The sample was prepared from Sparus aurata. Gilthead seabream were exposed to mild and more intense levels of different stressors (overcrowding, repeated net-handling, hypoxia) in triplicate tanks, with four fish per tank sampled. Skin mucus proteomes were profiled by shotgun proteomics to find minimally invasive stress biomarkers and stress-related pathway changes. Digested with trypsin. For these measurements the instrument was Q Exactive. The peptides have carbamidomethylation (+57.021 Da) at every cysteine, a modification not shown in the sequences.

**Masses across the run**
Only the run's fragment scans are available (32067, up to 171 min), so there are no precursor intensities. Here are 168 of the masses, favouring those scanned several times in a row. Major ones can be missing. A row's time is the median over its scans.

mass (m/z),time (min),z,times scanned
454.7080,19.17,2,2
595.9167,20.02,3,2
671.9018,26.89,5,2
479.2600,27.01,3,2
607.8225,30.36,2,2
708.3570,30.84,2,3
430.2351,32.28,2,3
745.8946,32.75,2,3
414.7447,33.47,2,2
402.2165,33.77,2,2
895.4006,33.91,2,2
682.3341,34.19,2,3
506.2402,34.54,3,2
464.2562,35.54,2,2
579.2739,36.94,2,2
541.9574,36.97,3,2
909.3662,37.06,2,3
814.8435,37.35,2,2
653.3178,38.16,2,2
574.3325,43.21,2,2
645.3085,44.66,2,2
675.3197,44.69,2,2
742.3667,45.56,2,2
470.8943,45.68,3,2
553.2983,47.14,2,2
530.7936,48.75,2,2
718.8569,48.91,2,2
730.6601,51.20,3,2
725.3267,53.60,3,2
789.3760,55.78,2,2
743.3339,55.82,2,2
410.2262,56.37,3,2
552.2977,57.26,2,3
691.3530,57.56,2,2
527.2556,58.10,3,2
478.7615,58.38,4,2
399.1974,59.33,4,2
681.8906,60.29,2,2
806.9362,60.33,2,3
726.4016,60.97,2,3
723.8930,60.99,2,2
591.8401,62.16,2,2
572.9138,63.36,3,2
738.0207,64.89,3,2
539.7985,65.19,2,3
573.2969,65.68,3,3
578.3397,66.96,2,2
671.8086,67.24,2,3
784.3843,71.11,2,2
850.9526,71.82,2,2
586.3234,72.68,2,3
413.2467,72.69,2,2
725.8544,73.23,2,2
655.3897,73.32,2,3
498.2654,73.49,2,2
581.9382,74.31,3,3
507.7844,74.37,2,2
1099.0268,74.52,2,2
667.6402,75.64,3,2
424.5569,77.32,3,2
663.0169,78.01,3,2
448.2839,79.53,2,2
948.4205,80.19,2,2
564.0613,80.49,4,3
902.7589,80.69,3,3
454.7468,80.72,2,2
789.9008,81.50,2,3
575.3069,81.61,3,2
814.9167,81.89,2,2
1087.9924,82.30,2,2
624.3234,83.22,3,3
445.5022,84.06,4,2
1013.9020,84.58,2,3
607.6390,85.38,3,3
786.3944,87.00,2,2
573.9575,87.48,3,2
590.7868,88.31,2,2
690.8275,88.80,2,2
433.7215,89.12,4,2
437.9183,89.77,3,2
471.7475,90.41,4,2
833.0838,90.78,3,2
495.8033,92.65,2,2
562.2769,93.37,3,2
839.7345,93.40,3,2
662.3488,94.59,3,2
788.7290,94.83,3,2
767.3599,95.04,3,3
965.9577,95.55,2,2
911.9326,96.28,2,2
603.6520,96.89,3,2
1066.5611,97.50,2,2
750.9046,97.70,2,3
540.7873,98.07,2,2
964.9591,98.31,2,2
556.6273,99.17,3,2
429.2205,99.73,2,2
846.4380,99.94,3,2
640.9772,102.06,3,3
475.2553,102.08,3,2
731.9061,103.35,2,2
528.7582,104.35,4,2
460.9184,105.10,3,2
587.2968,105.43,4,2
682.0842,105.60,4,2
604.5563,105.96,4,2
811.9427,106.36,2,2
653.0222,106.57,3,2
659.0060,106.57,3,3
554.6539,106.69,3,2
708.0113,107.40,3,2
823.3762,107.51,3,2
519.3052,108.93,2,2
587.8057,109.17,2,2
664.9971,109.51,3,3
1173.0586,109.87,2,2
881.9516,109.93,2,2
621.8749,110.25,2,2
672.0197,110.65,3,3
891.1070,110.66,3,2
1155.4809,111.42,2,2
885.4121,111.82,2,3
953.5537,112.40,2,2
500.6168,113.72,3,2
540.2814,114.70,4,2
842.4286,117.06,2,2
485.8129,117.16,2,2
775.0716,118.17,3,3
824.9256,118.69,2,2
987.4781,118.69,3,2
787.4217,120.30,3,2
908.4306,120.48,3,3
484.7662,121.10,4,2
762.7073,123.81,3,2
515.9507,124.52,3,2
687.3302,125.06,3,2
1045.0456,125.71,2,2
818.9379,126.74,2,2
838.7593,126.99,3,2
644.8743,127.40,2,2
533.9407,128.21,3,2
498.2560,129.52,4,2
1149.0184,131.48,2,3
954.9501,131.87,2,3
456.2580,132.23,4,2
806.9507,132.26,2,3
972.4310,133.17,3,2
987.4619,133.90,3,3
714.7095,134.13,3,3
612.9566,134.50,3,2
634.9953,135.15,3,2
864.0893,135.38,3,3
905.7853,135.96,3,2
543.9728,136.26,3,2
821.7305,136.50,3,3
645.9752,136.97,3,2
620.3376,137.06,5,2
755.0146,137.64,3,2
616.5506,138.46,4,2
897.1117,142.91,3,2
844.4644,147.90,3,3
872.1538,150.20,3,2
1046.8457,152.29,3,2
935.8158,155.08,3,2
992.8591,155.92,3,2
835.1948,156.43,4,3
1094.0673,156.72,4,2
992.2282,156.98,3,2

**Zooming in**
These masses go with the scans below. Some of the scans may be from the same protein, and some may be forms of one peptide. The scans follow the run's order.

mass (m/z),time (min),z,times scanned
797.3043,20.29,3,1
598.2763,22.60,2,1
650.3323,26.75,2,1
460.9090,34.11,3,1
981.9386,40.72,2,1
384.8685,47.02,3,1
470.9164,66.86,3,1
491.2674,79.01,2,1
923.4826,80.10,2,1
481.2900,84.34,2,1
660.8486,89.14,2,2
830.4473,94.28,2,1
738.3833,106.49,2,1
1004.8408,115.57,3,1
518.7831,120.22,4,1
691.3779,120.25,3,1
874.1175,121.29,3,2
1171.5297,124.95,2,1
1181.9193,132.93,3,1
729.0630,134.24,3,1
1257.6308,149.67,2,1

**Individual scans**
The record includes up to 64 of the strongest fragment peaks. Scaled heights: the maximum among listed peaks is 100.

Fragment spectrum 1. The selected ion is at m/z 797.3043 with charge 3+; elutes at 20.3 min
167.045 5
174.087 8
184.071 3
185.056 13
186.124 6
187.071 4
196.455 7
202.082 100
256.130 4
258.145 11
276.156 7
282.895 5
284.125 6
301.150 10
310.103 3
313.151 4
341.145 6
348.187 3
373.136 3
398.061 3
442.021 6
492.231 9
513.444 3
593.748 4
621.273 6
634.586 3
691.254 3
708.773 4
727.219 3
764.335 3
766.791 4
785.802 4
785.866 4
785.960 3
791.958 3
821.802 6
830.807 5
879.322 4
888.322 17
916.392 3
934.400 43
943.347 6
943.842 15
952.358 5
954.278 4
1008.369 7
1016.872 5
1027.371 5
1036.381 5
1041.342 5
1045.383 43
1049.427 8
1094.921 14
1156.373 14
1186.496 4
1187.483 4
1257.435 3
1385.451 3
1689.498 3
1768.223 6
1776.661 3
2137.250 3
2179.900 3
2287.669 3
Ion assignments: y2 +EK (276.156) | y4 +SE (492.231) | y5 +E (621.273) | y8 +PSE (934.400) | y9 +D (1049.427) | y10 +H (1186.496) | y10 2+ (593.748) | y12 2+ +DD (708.773) | y14 2+ +ED (830.807) | y15 2+ +D (888.322) | y16 2+ +Q (952.358) | y17 2+ +E (1016.872) | y18 2+ +G (1045.383) | y19 2+ +V (1094.921) | b2 +SN (202.082) | b3 +V (301.150) | y2-H2O (258.145) | y8-H2O (916.392) | y14-H2O 2+ (821.802) | y15-H2O 2+ (879.322) | y16-H2O 2+ (943.347) | y16-NH3 2+ (943.842) | y17-NH3 2+ (1008.369) | y18-H2O 2+ (1036.381) | b2-H2O (184.071) | b2-NH3 (185.056) | b3-NH3 (284.125) | b4-NH3 (341.145) | a2 (174.087) | int. GE (187.071) | int. EQD (373.136)
Candidate sequences:
#1 SNVGEQDEDDDHDPSEESEEK (prob. 99%)

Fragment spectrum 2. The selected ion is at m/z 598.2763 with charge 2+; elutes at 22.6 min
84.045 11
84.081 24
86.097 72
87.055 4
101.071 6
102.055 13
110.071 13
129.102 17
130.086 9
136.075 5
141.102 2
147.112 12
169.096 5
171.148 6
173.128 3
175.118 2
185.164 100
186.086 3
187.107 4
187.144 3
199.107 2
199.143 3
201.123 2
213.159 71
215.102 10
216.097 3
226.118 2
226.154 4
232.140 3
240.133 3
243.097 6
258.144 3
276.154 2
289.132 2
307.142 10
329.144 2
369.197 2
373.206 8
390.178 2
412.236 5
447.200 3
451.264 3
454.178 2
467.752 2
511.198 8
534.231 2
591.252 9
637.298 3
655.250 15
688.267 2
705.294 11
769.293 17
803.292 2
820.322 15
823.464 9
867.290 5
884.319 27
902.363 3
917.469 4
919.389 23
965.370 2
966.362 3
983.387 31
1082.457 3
Ion assignments: no ion series assigned
Candidate sequences: unknown

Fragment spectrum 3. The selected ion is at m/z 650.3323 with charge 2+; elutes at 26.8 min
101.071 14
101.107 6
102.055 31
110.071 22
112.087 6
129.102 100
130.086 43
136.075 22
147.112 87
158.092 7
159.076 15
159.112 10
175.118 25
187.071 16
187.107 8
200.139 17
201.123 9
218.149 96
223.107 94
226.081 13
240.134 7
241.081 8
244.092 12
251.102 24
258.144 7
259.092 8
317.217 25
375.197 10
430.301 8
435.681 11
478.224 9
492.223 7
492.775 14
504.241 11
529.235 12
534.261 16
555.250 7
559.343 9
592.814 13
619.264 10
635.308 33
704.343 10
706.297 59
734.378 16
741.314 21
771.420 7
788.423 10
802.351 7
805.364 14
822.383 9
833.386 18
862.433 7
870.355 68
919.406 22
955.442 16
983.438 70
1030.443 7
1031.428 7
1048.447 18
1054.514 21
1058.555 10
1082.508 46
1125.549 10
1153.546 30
Ion assignments: y1 +K (147.112) | y2 +A (218.149) | y3 +V (317.217) | y4 +I (430.301) | y5 +E (559.343) | y7 +PD (771.420) | y9 2+ +GR (492.775) | y11 2+ +AE (592.814) | b2 +DA (187.071) | b5 +EGR (529.235) | b7 +PD (741.314) | b8 +E (870.355) | b8 2+ (435.681) | b9 +I (983.438) | b9 2+ (492.223) | b10 +V (1082.508) | b11 +A (1153.546) | y1-H2O (129.102) | y1-NH3 (130.086) | y2-H2O (200.139) | y2-NH3 (201.123) | a2 (159.076) | a9 (955.442) | a10 (1054.514) | a11 (1125.549) | imm. K (101.107) | imm. E (102.055) | imm. R-NH3 (112.087)
Candidate sequences:
#1 DAEGRPDEIVAK (prob. 99%)

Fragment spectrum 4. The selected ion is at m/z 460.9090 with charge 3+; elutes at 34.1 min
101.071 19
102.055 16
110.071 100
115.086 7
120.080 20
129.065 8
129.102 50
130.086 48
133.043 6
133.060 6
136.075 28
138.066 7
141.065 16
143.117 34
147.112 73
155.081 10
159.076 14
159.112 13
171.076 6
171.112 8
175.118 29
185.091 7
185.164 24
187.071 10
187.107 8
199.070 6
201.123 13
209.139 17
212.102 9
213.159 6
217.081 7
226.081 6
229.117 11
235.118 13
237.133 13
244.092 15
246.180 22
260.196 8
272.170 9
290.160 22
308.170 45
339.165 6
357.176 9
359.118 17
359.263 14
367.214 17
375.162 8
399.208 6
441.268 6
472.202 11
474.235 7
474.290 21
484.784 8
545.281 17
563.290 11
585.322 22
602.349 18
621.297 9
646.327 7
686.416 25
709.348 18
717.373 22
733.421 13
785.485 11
Ion assignments: y1 +K (147.112) | y2 +V (246.180) | y3 +L (359.263) | y4 +D (474.290) | y5 +Q (602.349) | y6 +D (717.373) | b2 +GL (171.112) | b3 +H (308.170) | b6 +PGT (563.290) | y1-H2O (129.102) | y1-NH3 (130.086) | y5-NH3 (585.322) | b3-H2O (290.160) | b6-H2O (545.281) | b7-H2O (646.327) | a2 (143.117) | int. GT-H2O (141.065) | int. PG (155.081) | int. GT (159.076) | int. LV-CO (185.164) | int. TD-H2O (199.070) | int. DL-CO (201.123) | int. LV (213.159) | int. TD (217.081) | int. DL (229.117) | int. HP (235.118) | int. DQ (244.092) | int. QDL (357.176) | int. DQD (359.118) | int. DQDL (472.202) | imm. Q (101.071) | imm. H (110.071)
Candidate sequences:
#1 GLHPGTTDQDLVK (prob. 99%)

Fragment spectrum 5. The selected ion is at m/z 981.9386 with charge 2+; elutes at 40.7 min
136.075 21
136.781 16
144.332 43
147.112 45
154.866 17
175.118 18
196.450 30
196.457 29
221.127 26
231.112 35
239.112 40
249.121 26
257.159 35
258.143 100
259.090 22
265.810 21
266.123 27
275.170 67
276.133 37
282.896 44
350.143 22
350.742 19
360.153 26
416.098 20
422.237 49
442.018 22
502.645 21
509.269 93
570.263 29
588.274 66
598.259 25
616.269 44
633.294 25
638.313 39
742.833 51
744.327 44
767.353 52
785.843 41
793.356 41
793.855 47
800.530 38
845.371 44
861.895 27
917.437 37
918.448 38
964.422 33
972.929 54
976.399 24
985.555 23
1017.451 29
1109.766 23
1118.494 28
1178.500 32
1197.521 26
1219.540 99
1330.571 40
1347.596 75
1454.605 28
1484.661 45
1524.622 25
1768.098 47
Ion assignments: y1 +K (147.112) | y2 +Q (275.170) | y3 +F (422.237) | y4 +S (509.269) | y5 +E (638.313) | y6 +E (767.353) | y8 +SY (1017.451) | y9 +T (1118.494) | y10 +T (1219.540) | y11 +Q (1347.596) | y12 +H (1484.661) | y12 2+ (742.833) | y13 2+ +T (793.356) | b2 +FT (249.121) | b5 +ETH (616.269) | b6 +Q (744.327) | b7 +T (845.371) | b12 (1454.605) | y2-H2O (257.159) | y2-NH3 (258.143) | y11-NH3 (1330.571) | b2-H2O (231.112) | b3-H2O (360.153) | b5-H2O (598.259) | b10-H2O (1178.500) | a2 (221.127) | a5 (588.274) | precursor-H2O 2+ (972.929) | int. TH (239.112) | int. EE (259.090) | int. HQ (266.123) | int. FQ (276.133) | imm. Y (136.075) | y13 2+ iso1 (793.855)
Candidate sequences:
#1 FTETHQTTSYEESFQK (prob. 99%)

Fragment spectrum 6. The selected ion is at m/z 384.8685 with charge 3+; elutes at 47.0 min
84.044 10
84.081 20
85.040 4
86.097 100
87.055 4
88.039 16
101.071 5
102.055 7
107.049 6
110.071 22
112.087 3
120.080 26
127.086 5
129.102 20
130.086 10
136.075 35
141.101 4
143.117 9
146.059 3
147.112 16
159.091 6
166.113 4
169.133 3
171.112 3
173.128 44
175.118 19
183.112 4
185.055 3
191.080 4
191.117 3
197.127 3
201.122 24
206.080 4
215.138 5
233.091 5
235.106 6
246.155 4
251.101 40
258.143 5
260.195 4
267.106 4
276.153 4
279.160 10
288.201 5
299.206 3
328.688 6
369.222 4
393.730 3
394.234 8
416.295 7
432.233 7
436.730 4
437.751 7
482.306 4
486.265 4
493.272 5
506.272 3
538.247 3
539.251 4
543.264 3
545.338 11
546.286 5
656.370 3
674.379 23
Ion assignments: y1 +K (147.112) | y3 +IR (416.295) | y4 +E (545.338) | y5 +E (674.379) | y6 2+ +L (394.234) | y7 2+ +S (437.751) | y1-H2O (129.102) | y1-NH3 (130.086) | y5-H2O (656.370) | y5-H2O 2+ (328.688) | a1 (88.039) | a2 (251.101) | int. SL-CO (173.128) | int. SL-H2O (183.112) | int. SL (201.122) | imm. E-H2O (84.044) | imm. K-NH3 (84.081) | imm. L/I (86.097) | imm. E (102.055) | imm. R-NH3 (112.087) | imm. Y (136.075)
Candidate sequences:
#1 DYSLEEIRK (prob. 98%)

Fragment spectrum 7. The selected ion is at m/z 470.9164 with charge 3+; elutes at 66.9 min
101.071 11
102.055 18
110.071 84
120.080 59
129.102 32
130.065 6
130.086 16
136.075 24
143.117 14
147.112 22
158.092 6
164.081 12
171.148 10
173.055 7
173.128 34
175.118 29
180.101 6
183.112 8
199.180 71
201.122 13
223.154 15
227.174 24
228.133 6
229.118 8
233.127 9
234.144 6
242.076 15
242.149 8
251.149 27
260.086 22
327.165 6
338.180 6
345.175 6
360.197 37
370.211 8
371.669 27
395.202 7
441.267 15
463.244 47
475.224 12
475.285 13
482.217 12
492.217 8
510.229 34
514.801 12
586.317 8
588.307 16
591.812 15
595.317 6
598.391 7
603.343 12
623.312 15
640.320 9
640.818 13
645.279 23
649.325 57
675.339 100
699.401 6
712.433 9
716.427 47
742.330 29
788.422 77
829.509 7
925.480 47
Ion assignments: no ion series assigned
Candidate sequences: no confident match

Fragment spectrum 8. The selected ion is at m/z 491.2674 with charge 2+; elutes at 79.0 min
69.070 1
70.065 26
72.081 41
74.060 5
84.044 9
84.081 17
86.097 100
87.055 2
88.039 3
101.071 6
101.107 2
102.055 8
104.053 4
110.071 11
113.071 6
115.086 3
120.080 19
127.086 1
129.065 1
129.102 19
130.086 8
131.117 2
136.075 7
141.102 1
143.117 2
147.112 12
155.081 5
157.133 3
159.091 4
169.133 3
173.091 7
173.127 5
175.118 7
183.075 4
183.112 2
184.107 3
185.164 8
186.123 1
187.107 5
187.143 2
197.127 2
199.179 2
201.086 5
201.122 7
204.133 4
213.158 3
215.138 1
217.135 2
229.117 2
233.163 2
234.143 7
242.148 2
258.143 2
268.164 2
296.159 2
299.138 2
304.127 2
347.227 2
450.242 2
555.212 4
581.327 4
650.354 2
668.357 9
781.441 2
Ion assignments: y1 +K (147.112) | y2 +S (234.143) | y3 +L (347.227) | y5 +SF (581.327) | y6 +S (668.357) | y7 +L (781.441) | b2 +EA (201.086) | y1-H2O (129.102) | y1-NH3 (130.086) | b2-H2O (183.075) | b3-H2O (296.159) | a1 (102.055) | a2 (173.091) | int. LS-CO (173.127) | int. LS-H2O (183.112) | int. LS (201.122) | imm. E-H2O (84.044) | imm. K-NH3 (84.081) | imm. L/I (86.097) | imm. K (101.107) | imm. F (120.080)
Candidate sequences:
#1 EALSSFLSK (prob. 99%)

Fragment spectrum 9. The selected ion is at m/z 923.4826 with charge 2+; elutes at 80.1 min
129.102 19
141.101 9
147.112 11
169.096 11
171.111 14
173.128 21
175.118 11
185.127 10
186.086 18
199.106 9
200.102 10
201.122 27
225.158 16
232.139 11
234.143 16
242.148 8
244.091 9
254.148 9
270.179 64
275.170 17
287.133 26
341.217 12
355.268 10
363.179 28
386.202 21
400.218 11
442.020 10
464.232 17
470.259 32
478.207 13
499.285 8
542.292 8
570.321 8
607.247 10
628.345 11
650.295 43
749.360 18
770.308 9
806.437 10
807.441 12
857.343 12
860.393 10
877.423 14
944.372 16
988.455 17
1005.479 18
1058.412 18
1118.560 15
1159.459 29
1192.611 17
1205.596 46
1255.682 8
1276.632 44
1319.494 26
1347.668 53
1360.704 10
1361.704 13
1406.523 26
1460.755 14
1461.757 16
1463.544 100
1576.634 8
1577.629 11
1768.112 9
Ion assignments: y1 +K (147.112) | y2 +S (234.143) | y4 +TE (464.232) | y6 +GE (650.295) | y7 +V (749.360) | y8 +Q (877.423) | y9 +Q (1005.479) | y10 +L (1118.560) | y11 +S (1205.596) | y12 +A (1276.632) | y13 +A (1347.668) | y14 +L (1460.755) | b2 +VT (201.122) | b4 +GQ (386.202) | b5 +L (499.285) | b6 +A (570.321) | y1-H2O (129.102) | y8-NH3 (860.393) | y9-NH3 (988.455) | a2 (173.128) | int. TGQ (287.133) | int. TGQL (400.218)
Candidate sequences:
#1 VTGQLAASLQQVGETESK (prob. 99%)
Probable co-eluting peptide: AQENWESTEEVTPAPTSTPAPAPPKE, 3+, precursor 922.10. Ions: b2 (200.102) | y4 (470.259) | y8 (806.437) | y12 (1192.611) | y14 (1360.704) | y15 (1461.757)

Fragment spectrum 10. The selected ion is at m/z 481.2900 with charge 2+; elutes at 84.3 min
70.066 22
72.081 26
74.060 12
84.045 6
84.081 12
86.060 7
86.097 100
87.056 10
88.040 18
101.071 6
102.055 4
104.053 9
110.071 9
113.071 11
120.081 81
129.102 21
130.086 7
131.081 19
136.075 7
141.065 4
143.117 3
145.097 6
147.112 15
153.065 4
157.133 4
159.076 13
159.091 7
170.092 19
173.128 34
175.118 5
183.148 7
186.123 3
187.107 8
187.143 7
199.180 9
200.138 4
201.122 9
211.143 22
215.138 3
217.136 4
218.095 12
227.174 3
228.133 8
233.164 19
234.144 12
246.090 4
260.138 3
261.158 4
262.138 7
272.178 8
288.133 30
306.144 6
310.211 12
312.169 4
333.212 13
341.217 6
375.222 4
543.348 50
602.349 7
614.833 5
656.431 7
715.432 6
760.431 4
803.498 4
Ion assignments: y1 +K (147.112) | y2 +S (234.144) | y3 +V (333.212) | y5 +PL (543.348) | y5 2+ (272.178) | y6 +I (656.431) | y7 +F (803.498) | b2 +GT (159.076) | b3 +F (306.144) | y1-H2O (129.102) | y1-NH3 (130.086) | y4-NH3 2+ (215.138) | b2-H2O (141.065) | b3-H2O (288.133) | a2 (131.081) | int. IP-CO (183.148) | int. VS (187.107) | int. IP (211.143) | int. FI-CO (233.164) | int. FI (261.158) | int. PLV (310.211) | imm. P (70.066) | imm. V (72.081) | imm. T (74.060) | imm. K-NH3 (84.081) | imm. L/I (86.097) | imm. F (120.081)
Candidate sequences:
#1 GTFIPLVSK (prob. 99%)

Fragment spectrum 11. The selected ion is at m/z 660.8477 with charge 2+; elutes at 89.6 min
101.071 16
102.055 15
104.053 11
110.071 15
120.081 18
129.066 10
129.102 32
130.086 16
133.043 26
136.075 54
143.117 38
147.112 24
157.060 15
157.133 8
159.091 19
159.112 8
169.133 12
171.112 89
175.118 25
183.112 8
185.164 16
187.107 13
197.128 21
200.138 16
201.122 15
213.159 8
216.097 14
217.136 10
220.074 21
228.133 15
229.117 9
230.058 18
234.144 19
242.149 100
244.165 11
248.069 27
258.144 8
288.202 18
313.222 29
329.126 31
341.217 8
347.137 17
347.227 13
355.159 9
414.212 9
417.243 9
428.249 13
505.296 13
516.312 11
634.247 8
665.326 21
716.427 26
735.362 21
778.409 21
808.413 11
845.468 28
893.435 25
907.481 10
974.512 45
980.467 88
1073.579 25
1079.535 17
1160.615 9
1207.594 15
Ion assignments: y1 +K (147.112) | y2 +S (234.144) | y3 +L (347.227) | y5 +SA (505.296) | y6 +C (665.326) | y7 +L (778.409) | y8 +D (893.435) | y9 +S (980.467) | y10 +V (1079.535) | y12 +GA (1207.594) | b2 +LG (171.112) | b3 +A (242.149) | b4 +V (341.217) | b5 +S (428.249) | y1-H2O (129.102) | y1-NH3 (130.086) | a2 (143.117) | a4 (313.222) | int. GAV (228.133) | int. AVS (258.144) | imm. C(cam) (133.043)
Candidate sequences:
#1 LGAVSDLCSALSK (prob. 99%)

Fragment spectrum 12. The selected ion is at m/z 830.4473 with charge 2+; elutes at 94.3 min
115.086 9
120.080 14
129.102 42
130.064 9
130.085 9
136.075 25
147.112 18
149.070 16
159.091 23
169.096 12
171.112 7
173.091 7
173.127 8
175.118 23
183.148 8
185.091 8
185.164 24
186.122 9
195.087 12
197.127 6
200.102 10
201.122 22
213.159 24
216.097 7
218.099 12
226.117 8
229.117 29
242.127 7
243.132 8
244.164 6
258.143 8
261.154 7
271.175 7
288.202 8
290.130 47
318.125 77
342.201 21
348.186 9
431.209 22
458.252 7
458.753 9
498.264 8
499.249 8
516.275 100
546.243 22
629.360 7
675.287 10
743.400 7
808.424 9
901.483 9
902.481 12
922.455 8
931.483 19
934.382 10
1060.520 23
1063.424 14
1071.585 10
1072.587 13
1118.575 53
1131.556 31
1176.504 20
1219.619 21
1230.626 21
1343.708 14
Ion assignments: y1 +R (175.118) | y9 (922.455) | y11 +PV (1118.575) | y12 +T (1219.619) | b2 +DL (229.117) | b3 +L (342.201) | a2 (201.122)
Candidate sequences:
#1 DLLVTPVSSATQSVSR (prob. 90%)

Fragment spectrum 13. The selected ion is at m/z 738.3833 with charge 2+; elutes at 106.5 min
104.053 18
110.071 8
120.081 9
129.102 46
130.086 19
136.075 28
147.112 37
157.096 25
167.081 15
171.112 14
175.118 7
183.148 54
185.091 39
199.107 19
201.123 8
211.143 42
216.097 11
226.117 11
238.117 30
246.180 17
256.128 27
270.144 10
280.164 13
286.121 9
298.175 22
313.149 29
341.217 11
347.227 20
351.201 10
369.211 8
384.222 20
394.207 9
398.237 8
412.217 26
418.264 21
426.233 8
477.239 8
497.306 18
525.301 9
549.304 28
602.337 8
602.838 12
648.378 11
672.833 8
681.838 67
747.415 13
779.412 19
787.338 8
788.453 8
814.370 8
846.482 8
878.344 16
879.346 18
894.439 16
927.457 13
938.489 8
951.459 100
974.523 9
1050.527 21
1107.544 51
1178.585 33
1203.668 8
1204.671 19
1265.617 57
Ion assignments: y1 +K (147.112) | y2 +V (246.180) | y3 +T (347.227) | y4 +A (418.264) | y5 +M (549.304) | y6 +V (648.378) | y7 +M (779.412) | y8 +D (894.439) | y9 +G (951.459) | y10 +V (1050.527) | y11 +G (1107.544) | y12 +A (1178.585) | y13 +S (1265.617) | y14 2+ +P (681.838) | b2 +LP (211.143) | b3 +S (298.175) | b4 +A (369.211) | b5 +G (426.233) | b6 +V (525.301) | b10 (927.457) | y1-H2O (129.102) | y1-NH3 (130.086) | y14-H2O 2+ (672.833) | b3-H2O (280.164) | b4-H2O (351.201) | a2 (183.148) | a4 (341.217) | a5 (398.237) | a6 (497.306) | int. GV (157.096) | int. PS-H2O (167.081) | int. PS (185.091) | int. TV (201.123) | int. SAG (216.097) | int. PSA-H2O (238.117) | int. PSA (256.128) | int. PSAG (313.149) | int. PSAGV (412.217) | imm. M (104.053)
Candidate sequences:
#1 LPSAGVGDMVMATVK (prob. 99%)

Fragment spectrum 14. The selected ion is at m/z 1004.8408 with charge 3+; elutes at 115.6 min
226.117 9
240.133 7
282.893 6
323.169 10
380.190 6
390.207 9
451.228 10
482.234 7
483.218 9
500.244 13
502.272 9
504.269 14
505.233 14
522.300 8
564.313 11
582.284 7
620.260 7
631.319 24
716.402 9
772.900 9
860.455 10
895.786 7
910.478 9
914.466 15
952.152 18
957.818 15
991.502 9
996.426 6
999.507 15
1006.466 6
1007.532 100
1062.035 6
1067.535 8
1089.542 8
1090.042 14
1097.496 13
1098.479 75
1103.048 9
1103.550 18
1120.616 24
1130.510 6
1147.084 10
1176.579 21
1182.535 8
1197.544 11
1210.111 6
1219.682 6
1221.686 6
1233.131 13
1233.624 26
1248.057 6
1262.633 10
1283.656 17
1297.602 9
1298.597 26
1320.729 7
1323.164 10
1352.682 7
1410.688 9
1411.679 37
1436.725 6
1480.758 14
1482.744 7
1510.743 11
Ion assignments: y5 (502.272) | y7 +TL (716.402) | y9 +GH (910.478) | y10 +P (1007.532) | y10 2+ (504.269) | y11 +L (1120.616) | y12 +V (1219.682) | y13 +T (1320.729) | y14 +C (1480.758) | y22 2+ (1089.542) | y25 2+ +GAL (1210.111) | y28 3+ +PPQ (914.466) | b30-H2O 2+ (1410.688) | int. GPA (226.117) | int. AAP (240.133) | int. PPQ (323.169) | int. PPQG (380.190) | int. PPQGA (451.228) | int. PPQGAL (564.313) | y22 2+ iso1 (1090.042)
Candidate sequences:
#1 EAAPPQGALGPAAMGNVCTVLPGHTLANAAR (prob. 90%)

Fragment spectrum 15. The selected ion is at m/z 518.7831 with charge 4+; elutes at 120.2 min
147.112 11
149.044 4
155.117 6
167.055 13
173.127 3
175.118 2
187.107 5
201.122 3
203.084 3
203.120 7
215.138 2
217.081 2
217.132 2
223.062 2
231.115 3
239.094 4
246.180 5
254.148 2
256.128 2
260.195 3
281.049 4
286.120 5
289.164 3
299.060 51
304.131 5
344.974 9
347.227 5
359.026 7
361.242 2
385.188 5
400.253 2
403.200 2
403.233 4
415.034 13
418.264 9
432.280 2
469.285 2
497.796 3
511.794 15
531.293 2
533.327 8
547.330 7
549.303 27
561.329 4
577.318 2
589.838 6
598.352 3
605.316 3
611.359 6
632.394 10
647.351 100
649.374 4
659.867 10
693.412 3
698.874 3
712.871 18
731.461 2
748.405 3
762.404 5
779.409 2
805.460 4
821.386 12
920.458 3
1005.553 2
Compared with scan 13, the neutral mass is about 596.35 Da heavier. The peaks in common include that scan's y1, y2, y3, y4, y5 and y7.
Ion assignments: y1 +K (147.112) | y2 +V (246.180) | y3 +T (347.227) | y4 +A (418.264) | y5 +M (549.303) | y7 +MV (779.409) | b10 2+ (511.794) | b11 2+ +V (561.329) | b12 2+ +G (589.838) | b13 2+ +D (647.351) | b14 2+ +M (712.871) | b15 2+ +V (762.404) | y4-H2O (400.253) | y4-NH3 2+ (201.122) | y5-H2O (531.293) | b6-NH3 (693.412) | b10-NH3 (1005.553) | int. MA (203.084) | int. MV-CO (203.120) | int. MV (231.115) | int. PSA (256.128) | int. MAT-H2O (286.120) | int. MAT (304.131) | int. VMAT (403.200)
Candidate sequences:
#1 GRLNRLPSAGVGDMVMATVK (prob. 99%)

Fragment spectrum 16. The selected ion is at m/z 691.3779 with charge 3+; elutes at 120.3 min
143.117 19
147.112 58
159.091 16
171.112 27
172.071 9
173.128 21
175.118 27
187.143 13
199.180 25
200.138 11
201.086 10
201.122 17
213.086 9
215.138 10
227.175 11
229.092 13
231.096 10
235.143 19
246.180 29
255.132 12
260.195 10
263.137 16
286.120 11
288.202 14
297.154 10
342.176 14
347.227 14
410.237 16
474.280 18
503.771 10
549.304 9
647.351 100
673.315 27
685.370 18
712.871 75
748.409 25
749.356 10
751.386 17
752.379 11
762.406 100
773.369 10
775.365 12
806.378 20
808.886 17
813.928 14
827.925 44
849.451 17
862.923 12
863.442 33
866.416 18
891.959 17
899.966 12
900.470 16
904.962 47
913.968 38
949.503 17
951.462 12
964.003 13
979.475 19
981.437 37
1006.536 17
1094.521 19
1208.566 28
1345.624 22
The same neutral mass as scan 15, in a different charge state and at about the same time. Recurring here: scan 15's b13 2+, b14 2+, b15 2+, y1, y2, y3 and y5.
Ion assignments: y1 +K (147.112) | y2 +V (246.180) | y3 +T (347.227) | y5 +MA (549.304) | y9 (951.462) | b13 2+ (647.351) | b14 2+ +M (712.871) | b15 2+ +V (762.406) | b16 2+ +M (827.925) | b17 2+ +A (863.442) | b18 2+ +T (913.968) | y4-NH3 2+ (201.122) | b9-H2O 2+ (474.280) | b18-H2O 2+ (904.962) | precursor-H2O 3+ (685.370)
Candidate sequences:
#1 GRLNRLPSAGVGDMVMATVK (prob. 90%)

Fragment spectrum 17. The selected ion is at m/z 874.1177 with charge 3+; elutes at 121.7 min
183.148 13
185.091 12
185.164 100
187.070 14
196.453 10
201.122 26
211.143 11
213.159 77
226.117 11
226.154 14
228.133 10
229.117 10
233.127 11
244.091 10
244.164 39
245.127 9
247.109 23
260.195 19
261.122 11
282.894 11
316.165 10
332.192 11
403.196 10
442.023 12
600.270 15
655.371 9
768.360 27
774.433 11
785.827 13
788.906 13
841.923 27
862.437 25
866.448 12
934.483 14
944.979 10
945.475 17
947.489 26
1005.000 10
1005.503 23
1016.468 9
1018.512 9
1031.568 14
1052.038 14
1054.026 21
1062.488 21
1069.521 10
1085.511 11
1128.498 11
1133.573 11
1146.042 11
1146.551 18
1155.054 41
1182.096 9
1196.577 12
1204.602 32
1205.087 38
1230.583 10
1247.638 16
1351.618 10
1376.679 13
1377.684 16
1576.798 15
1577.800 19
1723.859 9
Ion assignments: y2 +LK (260.195) | y7 (774.433) | y9 +KE (1031.568) | y11 +TD (1247.638) | y12 +E (1376.679) | y14 +SI (1576.798) | y14 2+ (788.906) | y15 +F (1723.859) | y15 2+ (862.437) | y17 2+ +GL (947.489) | y18 2+ +D (1005.000) | y19 2+ +E (1069.521) | y21 2+ +GN (1155.054) | y22 2+ +V (1204.602) | b2 +IV (213.159) | y6-H2O (655.371) | y21-H2O 2+ (1146.042) | y21-NH3 2+ (1146.551) | a2 (185.164) | int. EG (187.070) | int. SI (201.122) | int. NE (244.091) | y18 2+ iso1 (1005.503) | y12 iso1 (1377.684) | y14 iso1 (1577.800)
Candidate sequences:
#1 IVVGNEDGLFSIETDKETNEGILK (prob. 99%)

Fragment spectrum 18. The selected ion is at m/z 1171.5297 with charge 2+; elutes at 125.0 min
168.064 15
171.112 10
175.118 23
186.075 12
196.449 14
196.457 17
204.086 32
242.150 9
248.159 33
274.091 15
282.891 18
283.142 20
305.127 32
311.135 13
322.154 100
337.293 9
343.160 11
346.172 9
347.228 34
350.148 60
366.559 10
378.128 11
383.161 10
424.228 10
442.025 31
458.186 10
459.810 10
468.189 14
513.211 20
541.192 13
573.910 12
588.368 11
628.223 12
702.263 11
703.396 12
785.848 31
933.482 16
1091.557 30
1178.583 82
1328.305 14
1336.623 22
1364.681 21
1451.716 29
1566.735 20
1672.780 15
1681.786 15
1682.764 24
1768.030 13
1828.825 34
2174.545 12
Ion assignments: y2 +TK (248.159) | y3 +V (347.228) | y5 +QI (588.368) | y6 +D (703.396) | y8 +TE (933.482) | y10 +SA (1091.557) | y11 +S (1178.583) | y13 +SV (1364.681) | y14 +S (1451.716) | y15 +D (1566.735) | y17 +FD (1828.825) | b2 +WY (350.148) | b3 +Y (513.211) | a2 (322.154) | int. QI (242.150) | int. YF-CO (283.142) | int. YF (311.135) | int. FDD (378.128) | int. YFDD (541.192)
Candidate sequences:
#1 WYYFDDSSVSSATEDQIVTK isolated at M+1 (prob. 99%)

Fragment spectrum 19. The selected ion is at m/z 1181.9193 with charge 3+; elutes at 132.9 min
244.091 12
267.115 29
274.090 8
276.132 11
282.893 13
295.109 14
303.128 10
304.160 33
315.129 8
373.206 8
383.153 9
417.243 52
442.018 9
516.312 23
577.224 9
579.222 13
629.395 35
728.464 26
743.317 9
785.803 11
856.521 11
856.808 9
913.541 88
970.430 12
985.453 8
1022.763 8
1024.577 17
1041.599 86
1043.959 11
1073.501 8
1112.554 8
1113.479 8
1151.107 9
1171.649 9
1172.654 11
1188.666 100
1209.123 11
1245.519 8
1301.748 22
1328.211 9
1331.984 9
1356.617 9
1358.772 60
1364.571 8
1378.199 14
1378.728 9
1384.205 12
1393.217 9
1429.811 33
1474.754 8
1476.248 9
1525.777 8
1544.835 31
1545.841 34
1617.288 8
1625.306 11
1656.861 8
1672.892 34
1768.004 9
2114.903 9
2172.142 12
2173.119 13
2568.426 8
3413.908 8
Ion assignments: y2 +ER (304.160) | y3 +I (417.243) | y4 +V (516.312) | y5 +L (629.395) | y6 +V (728.464) | y7 +Q (856.521) | y8 +G (913.541) | y9 +Q (1041.599) | y10 +F (1188.666) | y11 +L (1301.748) | y12 +G (1358.772) | y13 +A (1429.811) | y14 +D (1544.835) | y15 +Q (1672.892) | y24 2+ (1328.211) | y29 2+ (1625.306) | b2 +YM (295.109) | y9-NH3 (1024.577) | y10-NH3 (1171.649) | y25-NH3 2+ (1384.205) | b5-H2O (579.222) | b20-NH3 2+ (1113.479) | a2 (267.115) | int. QD (244.091) | int. FQ (276.132) | int. SNT (303.128) | int. QDA (315.129) | y10-NH3 iso1 (1172.654) | y14 iso1 (1545.841)
Candidate sequences:
#1 YMSNTYEQLNKPDSTVQDAGLFQGQVLVIER (prob. 99%)

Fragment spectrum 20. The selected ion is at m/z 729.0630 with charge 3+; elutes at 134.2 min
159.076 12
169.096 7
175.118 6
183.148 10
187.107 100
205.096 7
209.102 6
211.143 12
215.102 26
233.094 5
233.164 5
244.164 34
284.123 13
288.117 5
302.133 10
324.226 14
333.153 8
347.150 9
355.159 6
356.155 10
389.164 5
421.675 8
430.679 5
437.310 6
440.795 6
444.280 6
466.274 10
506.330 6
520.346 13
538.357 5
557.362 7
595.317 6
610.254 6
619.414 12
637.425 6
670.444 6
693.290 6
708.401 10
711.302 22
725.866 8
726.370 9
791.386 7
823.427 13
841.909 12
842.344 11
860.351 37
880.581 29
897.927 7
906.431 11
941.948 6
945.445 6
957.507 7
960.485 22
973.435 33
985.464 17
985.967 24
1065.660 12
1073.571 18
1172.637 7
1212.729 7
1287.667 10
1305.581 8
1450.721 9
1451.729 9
Ion assignments: y2 +PK (244.164) | y4 +TV (444.280) | y5 +I (557.362) | y6 +L (670.444) | y8 +PL (880.581) | y8 2+ (440.795) | y10 +GQ (1065.660) | y11 +F (1212.729) | b2 +HA (209.102) | b9 (860.351) | b9 2+ (430.679) | b10 +L (973.435) | b13 +FGQ (1305.581) | b7-H2O (610.254) | b8-H2O (711.302) | b8-H2O 2+ (356.155) | b9-H2O (842.344) | b9-H2O 2+ (421.675) | a10 (945.445) | int. PLL (324.226) | int. FGQ (333.153) | int. PLLI (437.310) | int. PLLIT (538.357) | int. PLLITV (637.425)
Candidate sequences:
#1 HAGSSTSTMLFGQPLLITVPK (prob. 90%)
Probable co-eluting peptide: DVSAETMYDVLHDIEYRK, 3+, precursor 728.68. Ions: b2 (215.102) | b3 (302.133) | y3 (466.274) | y4 (595.317) | y5 (708.401) | y6 (823.427) | y7 (960.485) | y8 (1073.571) | y9 (1172.637) | y10 (1287.667) | y11 (1450.721)

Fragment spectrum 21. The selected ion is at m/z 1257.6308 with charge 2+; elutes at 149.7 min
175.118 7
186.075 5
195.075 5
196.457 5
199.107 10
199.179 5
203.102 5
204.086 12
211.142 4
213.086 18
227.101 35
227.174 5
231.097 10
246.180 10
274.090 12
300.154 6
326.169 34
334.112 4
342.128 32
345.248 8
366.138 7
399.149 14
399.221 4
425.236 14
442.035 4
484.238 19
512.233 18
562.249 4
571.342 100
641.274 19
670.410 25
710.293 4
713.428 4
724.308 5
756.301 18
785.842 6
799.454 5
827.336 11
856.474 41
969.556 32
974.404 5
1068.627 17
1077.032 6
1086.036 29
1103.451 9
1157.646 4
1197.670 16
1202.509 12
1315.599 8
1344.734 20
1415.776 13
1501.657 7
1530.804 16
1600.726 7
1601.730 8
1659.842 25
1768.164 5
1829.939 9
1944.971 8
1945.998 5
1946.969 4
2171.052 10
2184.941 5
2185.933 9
Ion assignments: y2 +VK (246.180) | y3 +V (345.248) | y5 +PE (571.342) | y6 +V (670.410) | y7 +E (799.454) | y8 +G (856.474) | y9 +L (969.556) | y10 +V (1068.627) | y11 +E (1197.670) | y12 +F (1344.734) | y13 +A (1415.776) | y14 +D (1530.804) | y15 +E (1659.842) | y17 +GI (1829.939) | y18 +D (1944.971) | y20 +PE (2171.052) | y20 2+ (1086.036) | b2 +ET (231.097) | y20-H2O 2+ (1077.032) | b2-H2O (213.086) | b3-H2O (326.169) | b7-H2O (724.308) | a2 (203.102) | int. PE-CO (199.107) | int. IP (211.142) | int. PE (227.101) | int. GIE (300.154) | int. PED (342.128) | int. PEDG (399.149) | int. EVLG (399.221) | int. VPEV (425.236) | int. PEDGI (512.233) | int. PEDGIE (641.274)
Candidate sequences:
#1 ETIPEDGIEDAFEVLGEVPEVVK (prob. 99%)

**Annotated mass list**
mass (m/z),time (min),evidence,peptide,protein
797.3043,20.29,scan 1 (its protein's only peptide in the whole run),SNVGEQDEDDDHDPSEESEEK,WDR81 (rests on one peptide)
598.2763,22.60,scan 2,unassigned,-
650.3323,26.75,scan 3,DAEGRPDEIVAK,usp4
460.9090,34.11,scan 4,GLHPGTTDQDLVK,"RNA binding motif, single stranded interacting protein 2a (A0A671YEJ7)"
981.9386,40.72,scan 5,FTETHQTTSYEESFQK,Uncharacterized LOC115591284 (A0A671UTC1)
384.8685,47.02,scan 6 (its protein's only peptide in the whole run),DYSLEEIRK,nampt2 (rests on one peptide)
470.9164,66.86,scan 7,unassigned,-
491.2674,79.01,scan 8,EALSSFLSK,MYBBP1A
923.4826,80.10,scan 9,VTGQLAASLQQVGETESK,MYBBP1A
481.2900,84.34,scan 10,GTFIPLVSK,COPB2
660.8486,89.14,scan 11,LGAVSDLCSALSK,usp4
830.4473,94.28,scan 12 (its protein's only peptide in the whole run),DLLVTPVSSATQSVSR,RBL1 (rests on one peptide)
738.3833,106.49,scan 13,LPSAGVGDMVMATVK,RPL23
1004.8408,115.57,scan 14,EAAPPQGALGPAAMGNVCTVLPGHTLANAAR,Uncharacterized LOC115591284 (A0A671UTC1)
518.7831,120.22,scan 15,GRLNRLPSAGVGDMVMATVK,RPL23
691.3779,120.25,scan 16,GRLNRLPSAGVGDMVMATVK,RPL23
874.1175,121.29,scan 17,IVVGNEDGLFSIETDKETNEGILK,Uncharacterized LOC115591284 (A0A671UTC1)
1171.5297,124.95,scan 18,WYYFDDSSVSSATEDQIVTK isolated at M+1,usp4
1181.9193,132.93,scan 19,YMSNTYEQLNKPDSTVQDAGLFQGQVLVIER,usp4
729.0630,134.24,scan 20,HAGSSTSTMLFGQPLLITVPK,usp4
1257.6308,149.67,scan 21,ETIPEDGIEDAFEVLGEVPEVVK,a variant or close relative of COPB2

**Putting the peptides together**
- Scans 3, 11, 18, 19 and 20: 5 peptides of Ubiquitin carboxyl-terminal hydrolase 4 (usp4, A0A671VQB3). These scans cover residues 204-234, 441-452, 531-543, 607-627 and 959-978 of its 1016 residues.
- Scans 5, 14 and 17: 3 peptides of Uncharacterized LOC115591284 (LOC115591284, A0A671UTC1). These scans cover residues 297-320, 831-846 and 1329-1359 of its 2029 residues.
- Scans 8 and 9: 2 peptides of MYB binding protein (P160) 1a (MYBBP1A, A0A671TT56). These scans cover residues 1010-1018 and 1091-1108 of its 1287 residues.
- Scans 10 and 21: 2 peptides of Coatomer subunit beta' (COPB2, A0A671Z3D3) or of its close relatives.
- Scans 13, 15 and 16: 2 peptides of Large ribosomal subunit protein uL14 (RPL23, A0A671UMH9). These scans cover residues 51-70 of its 144 residues.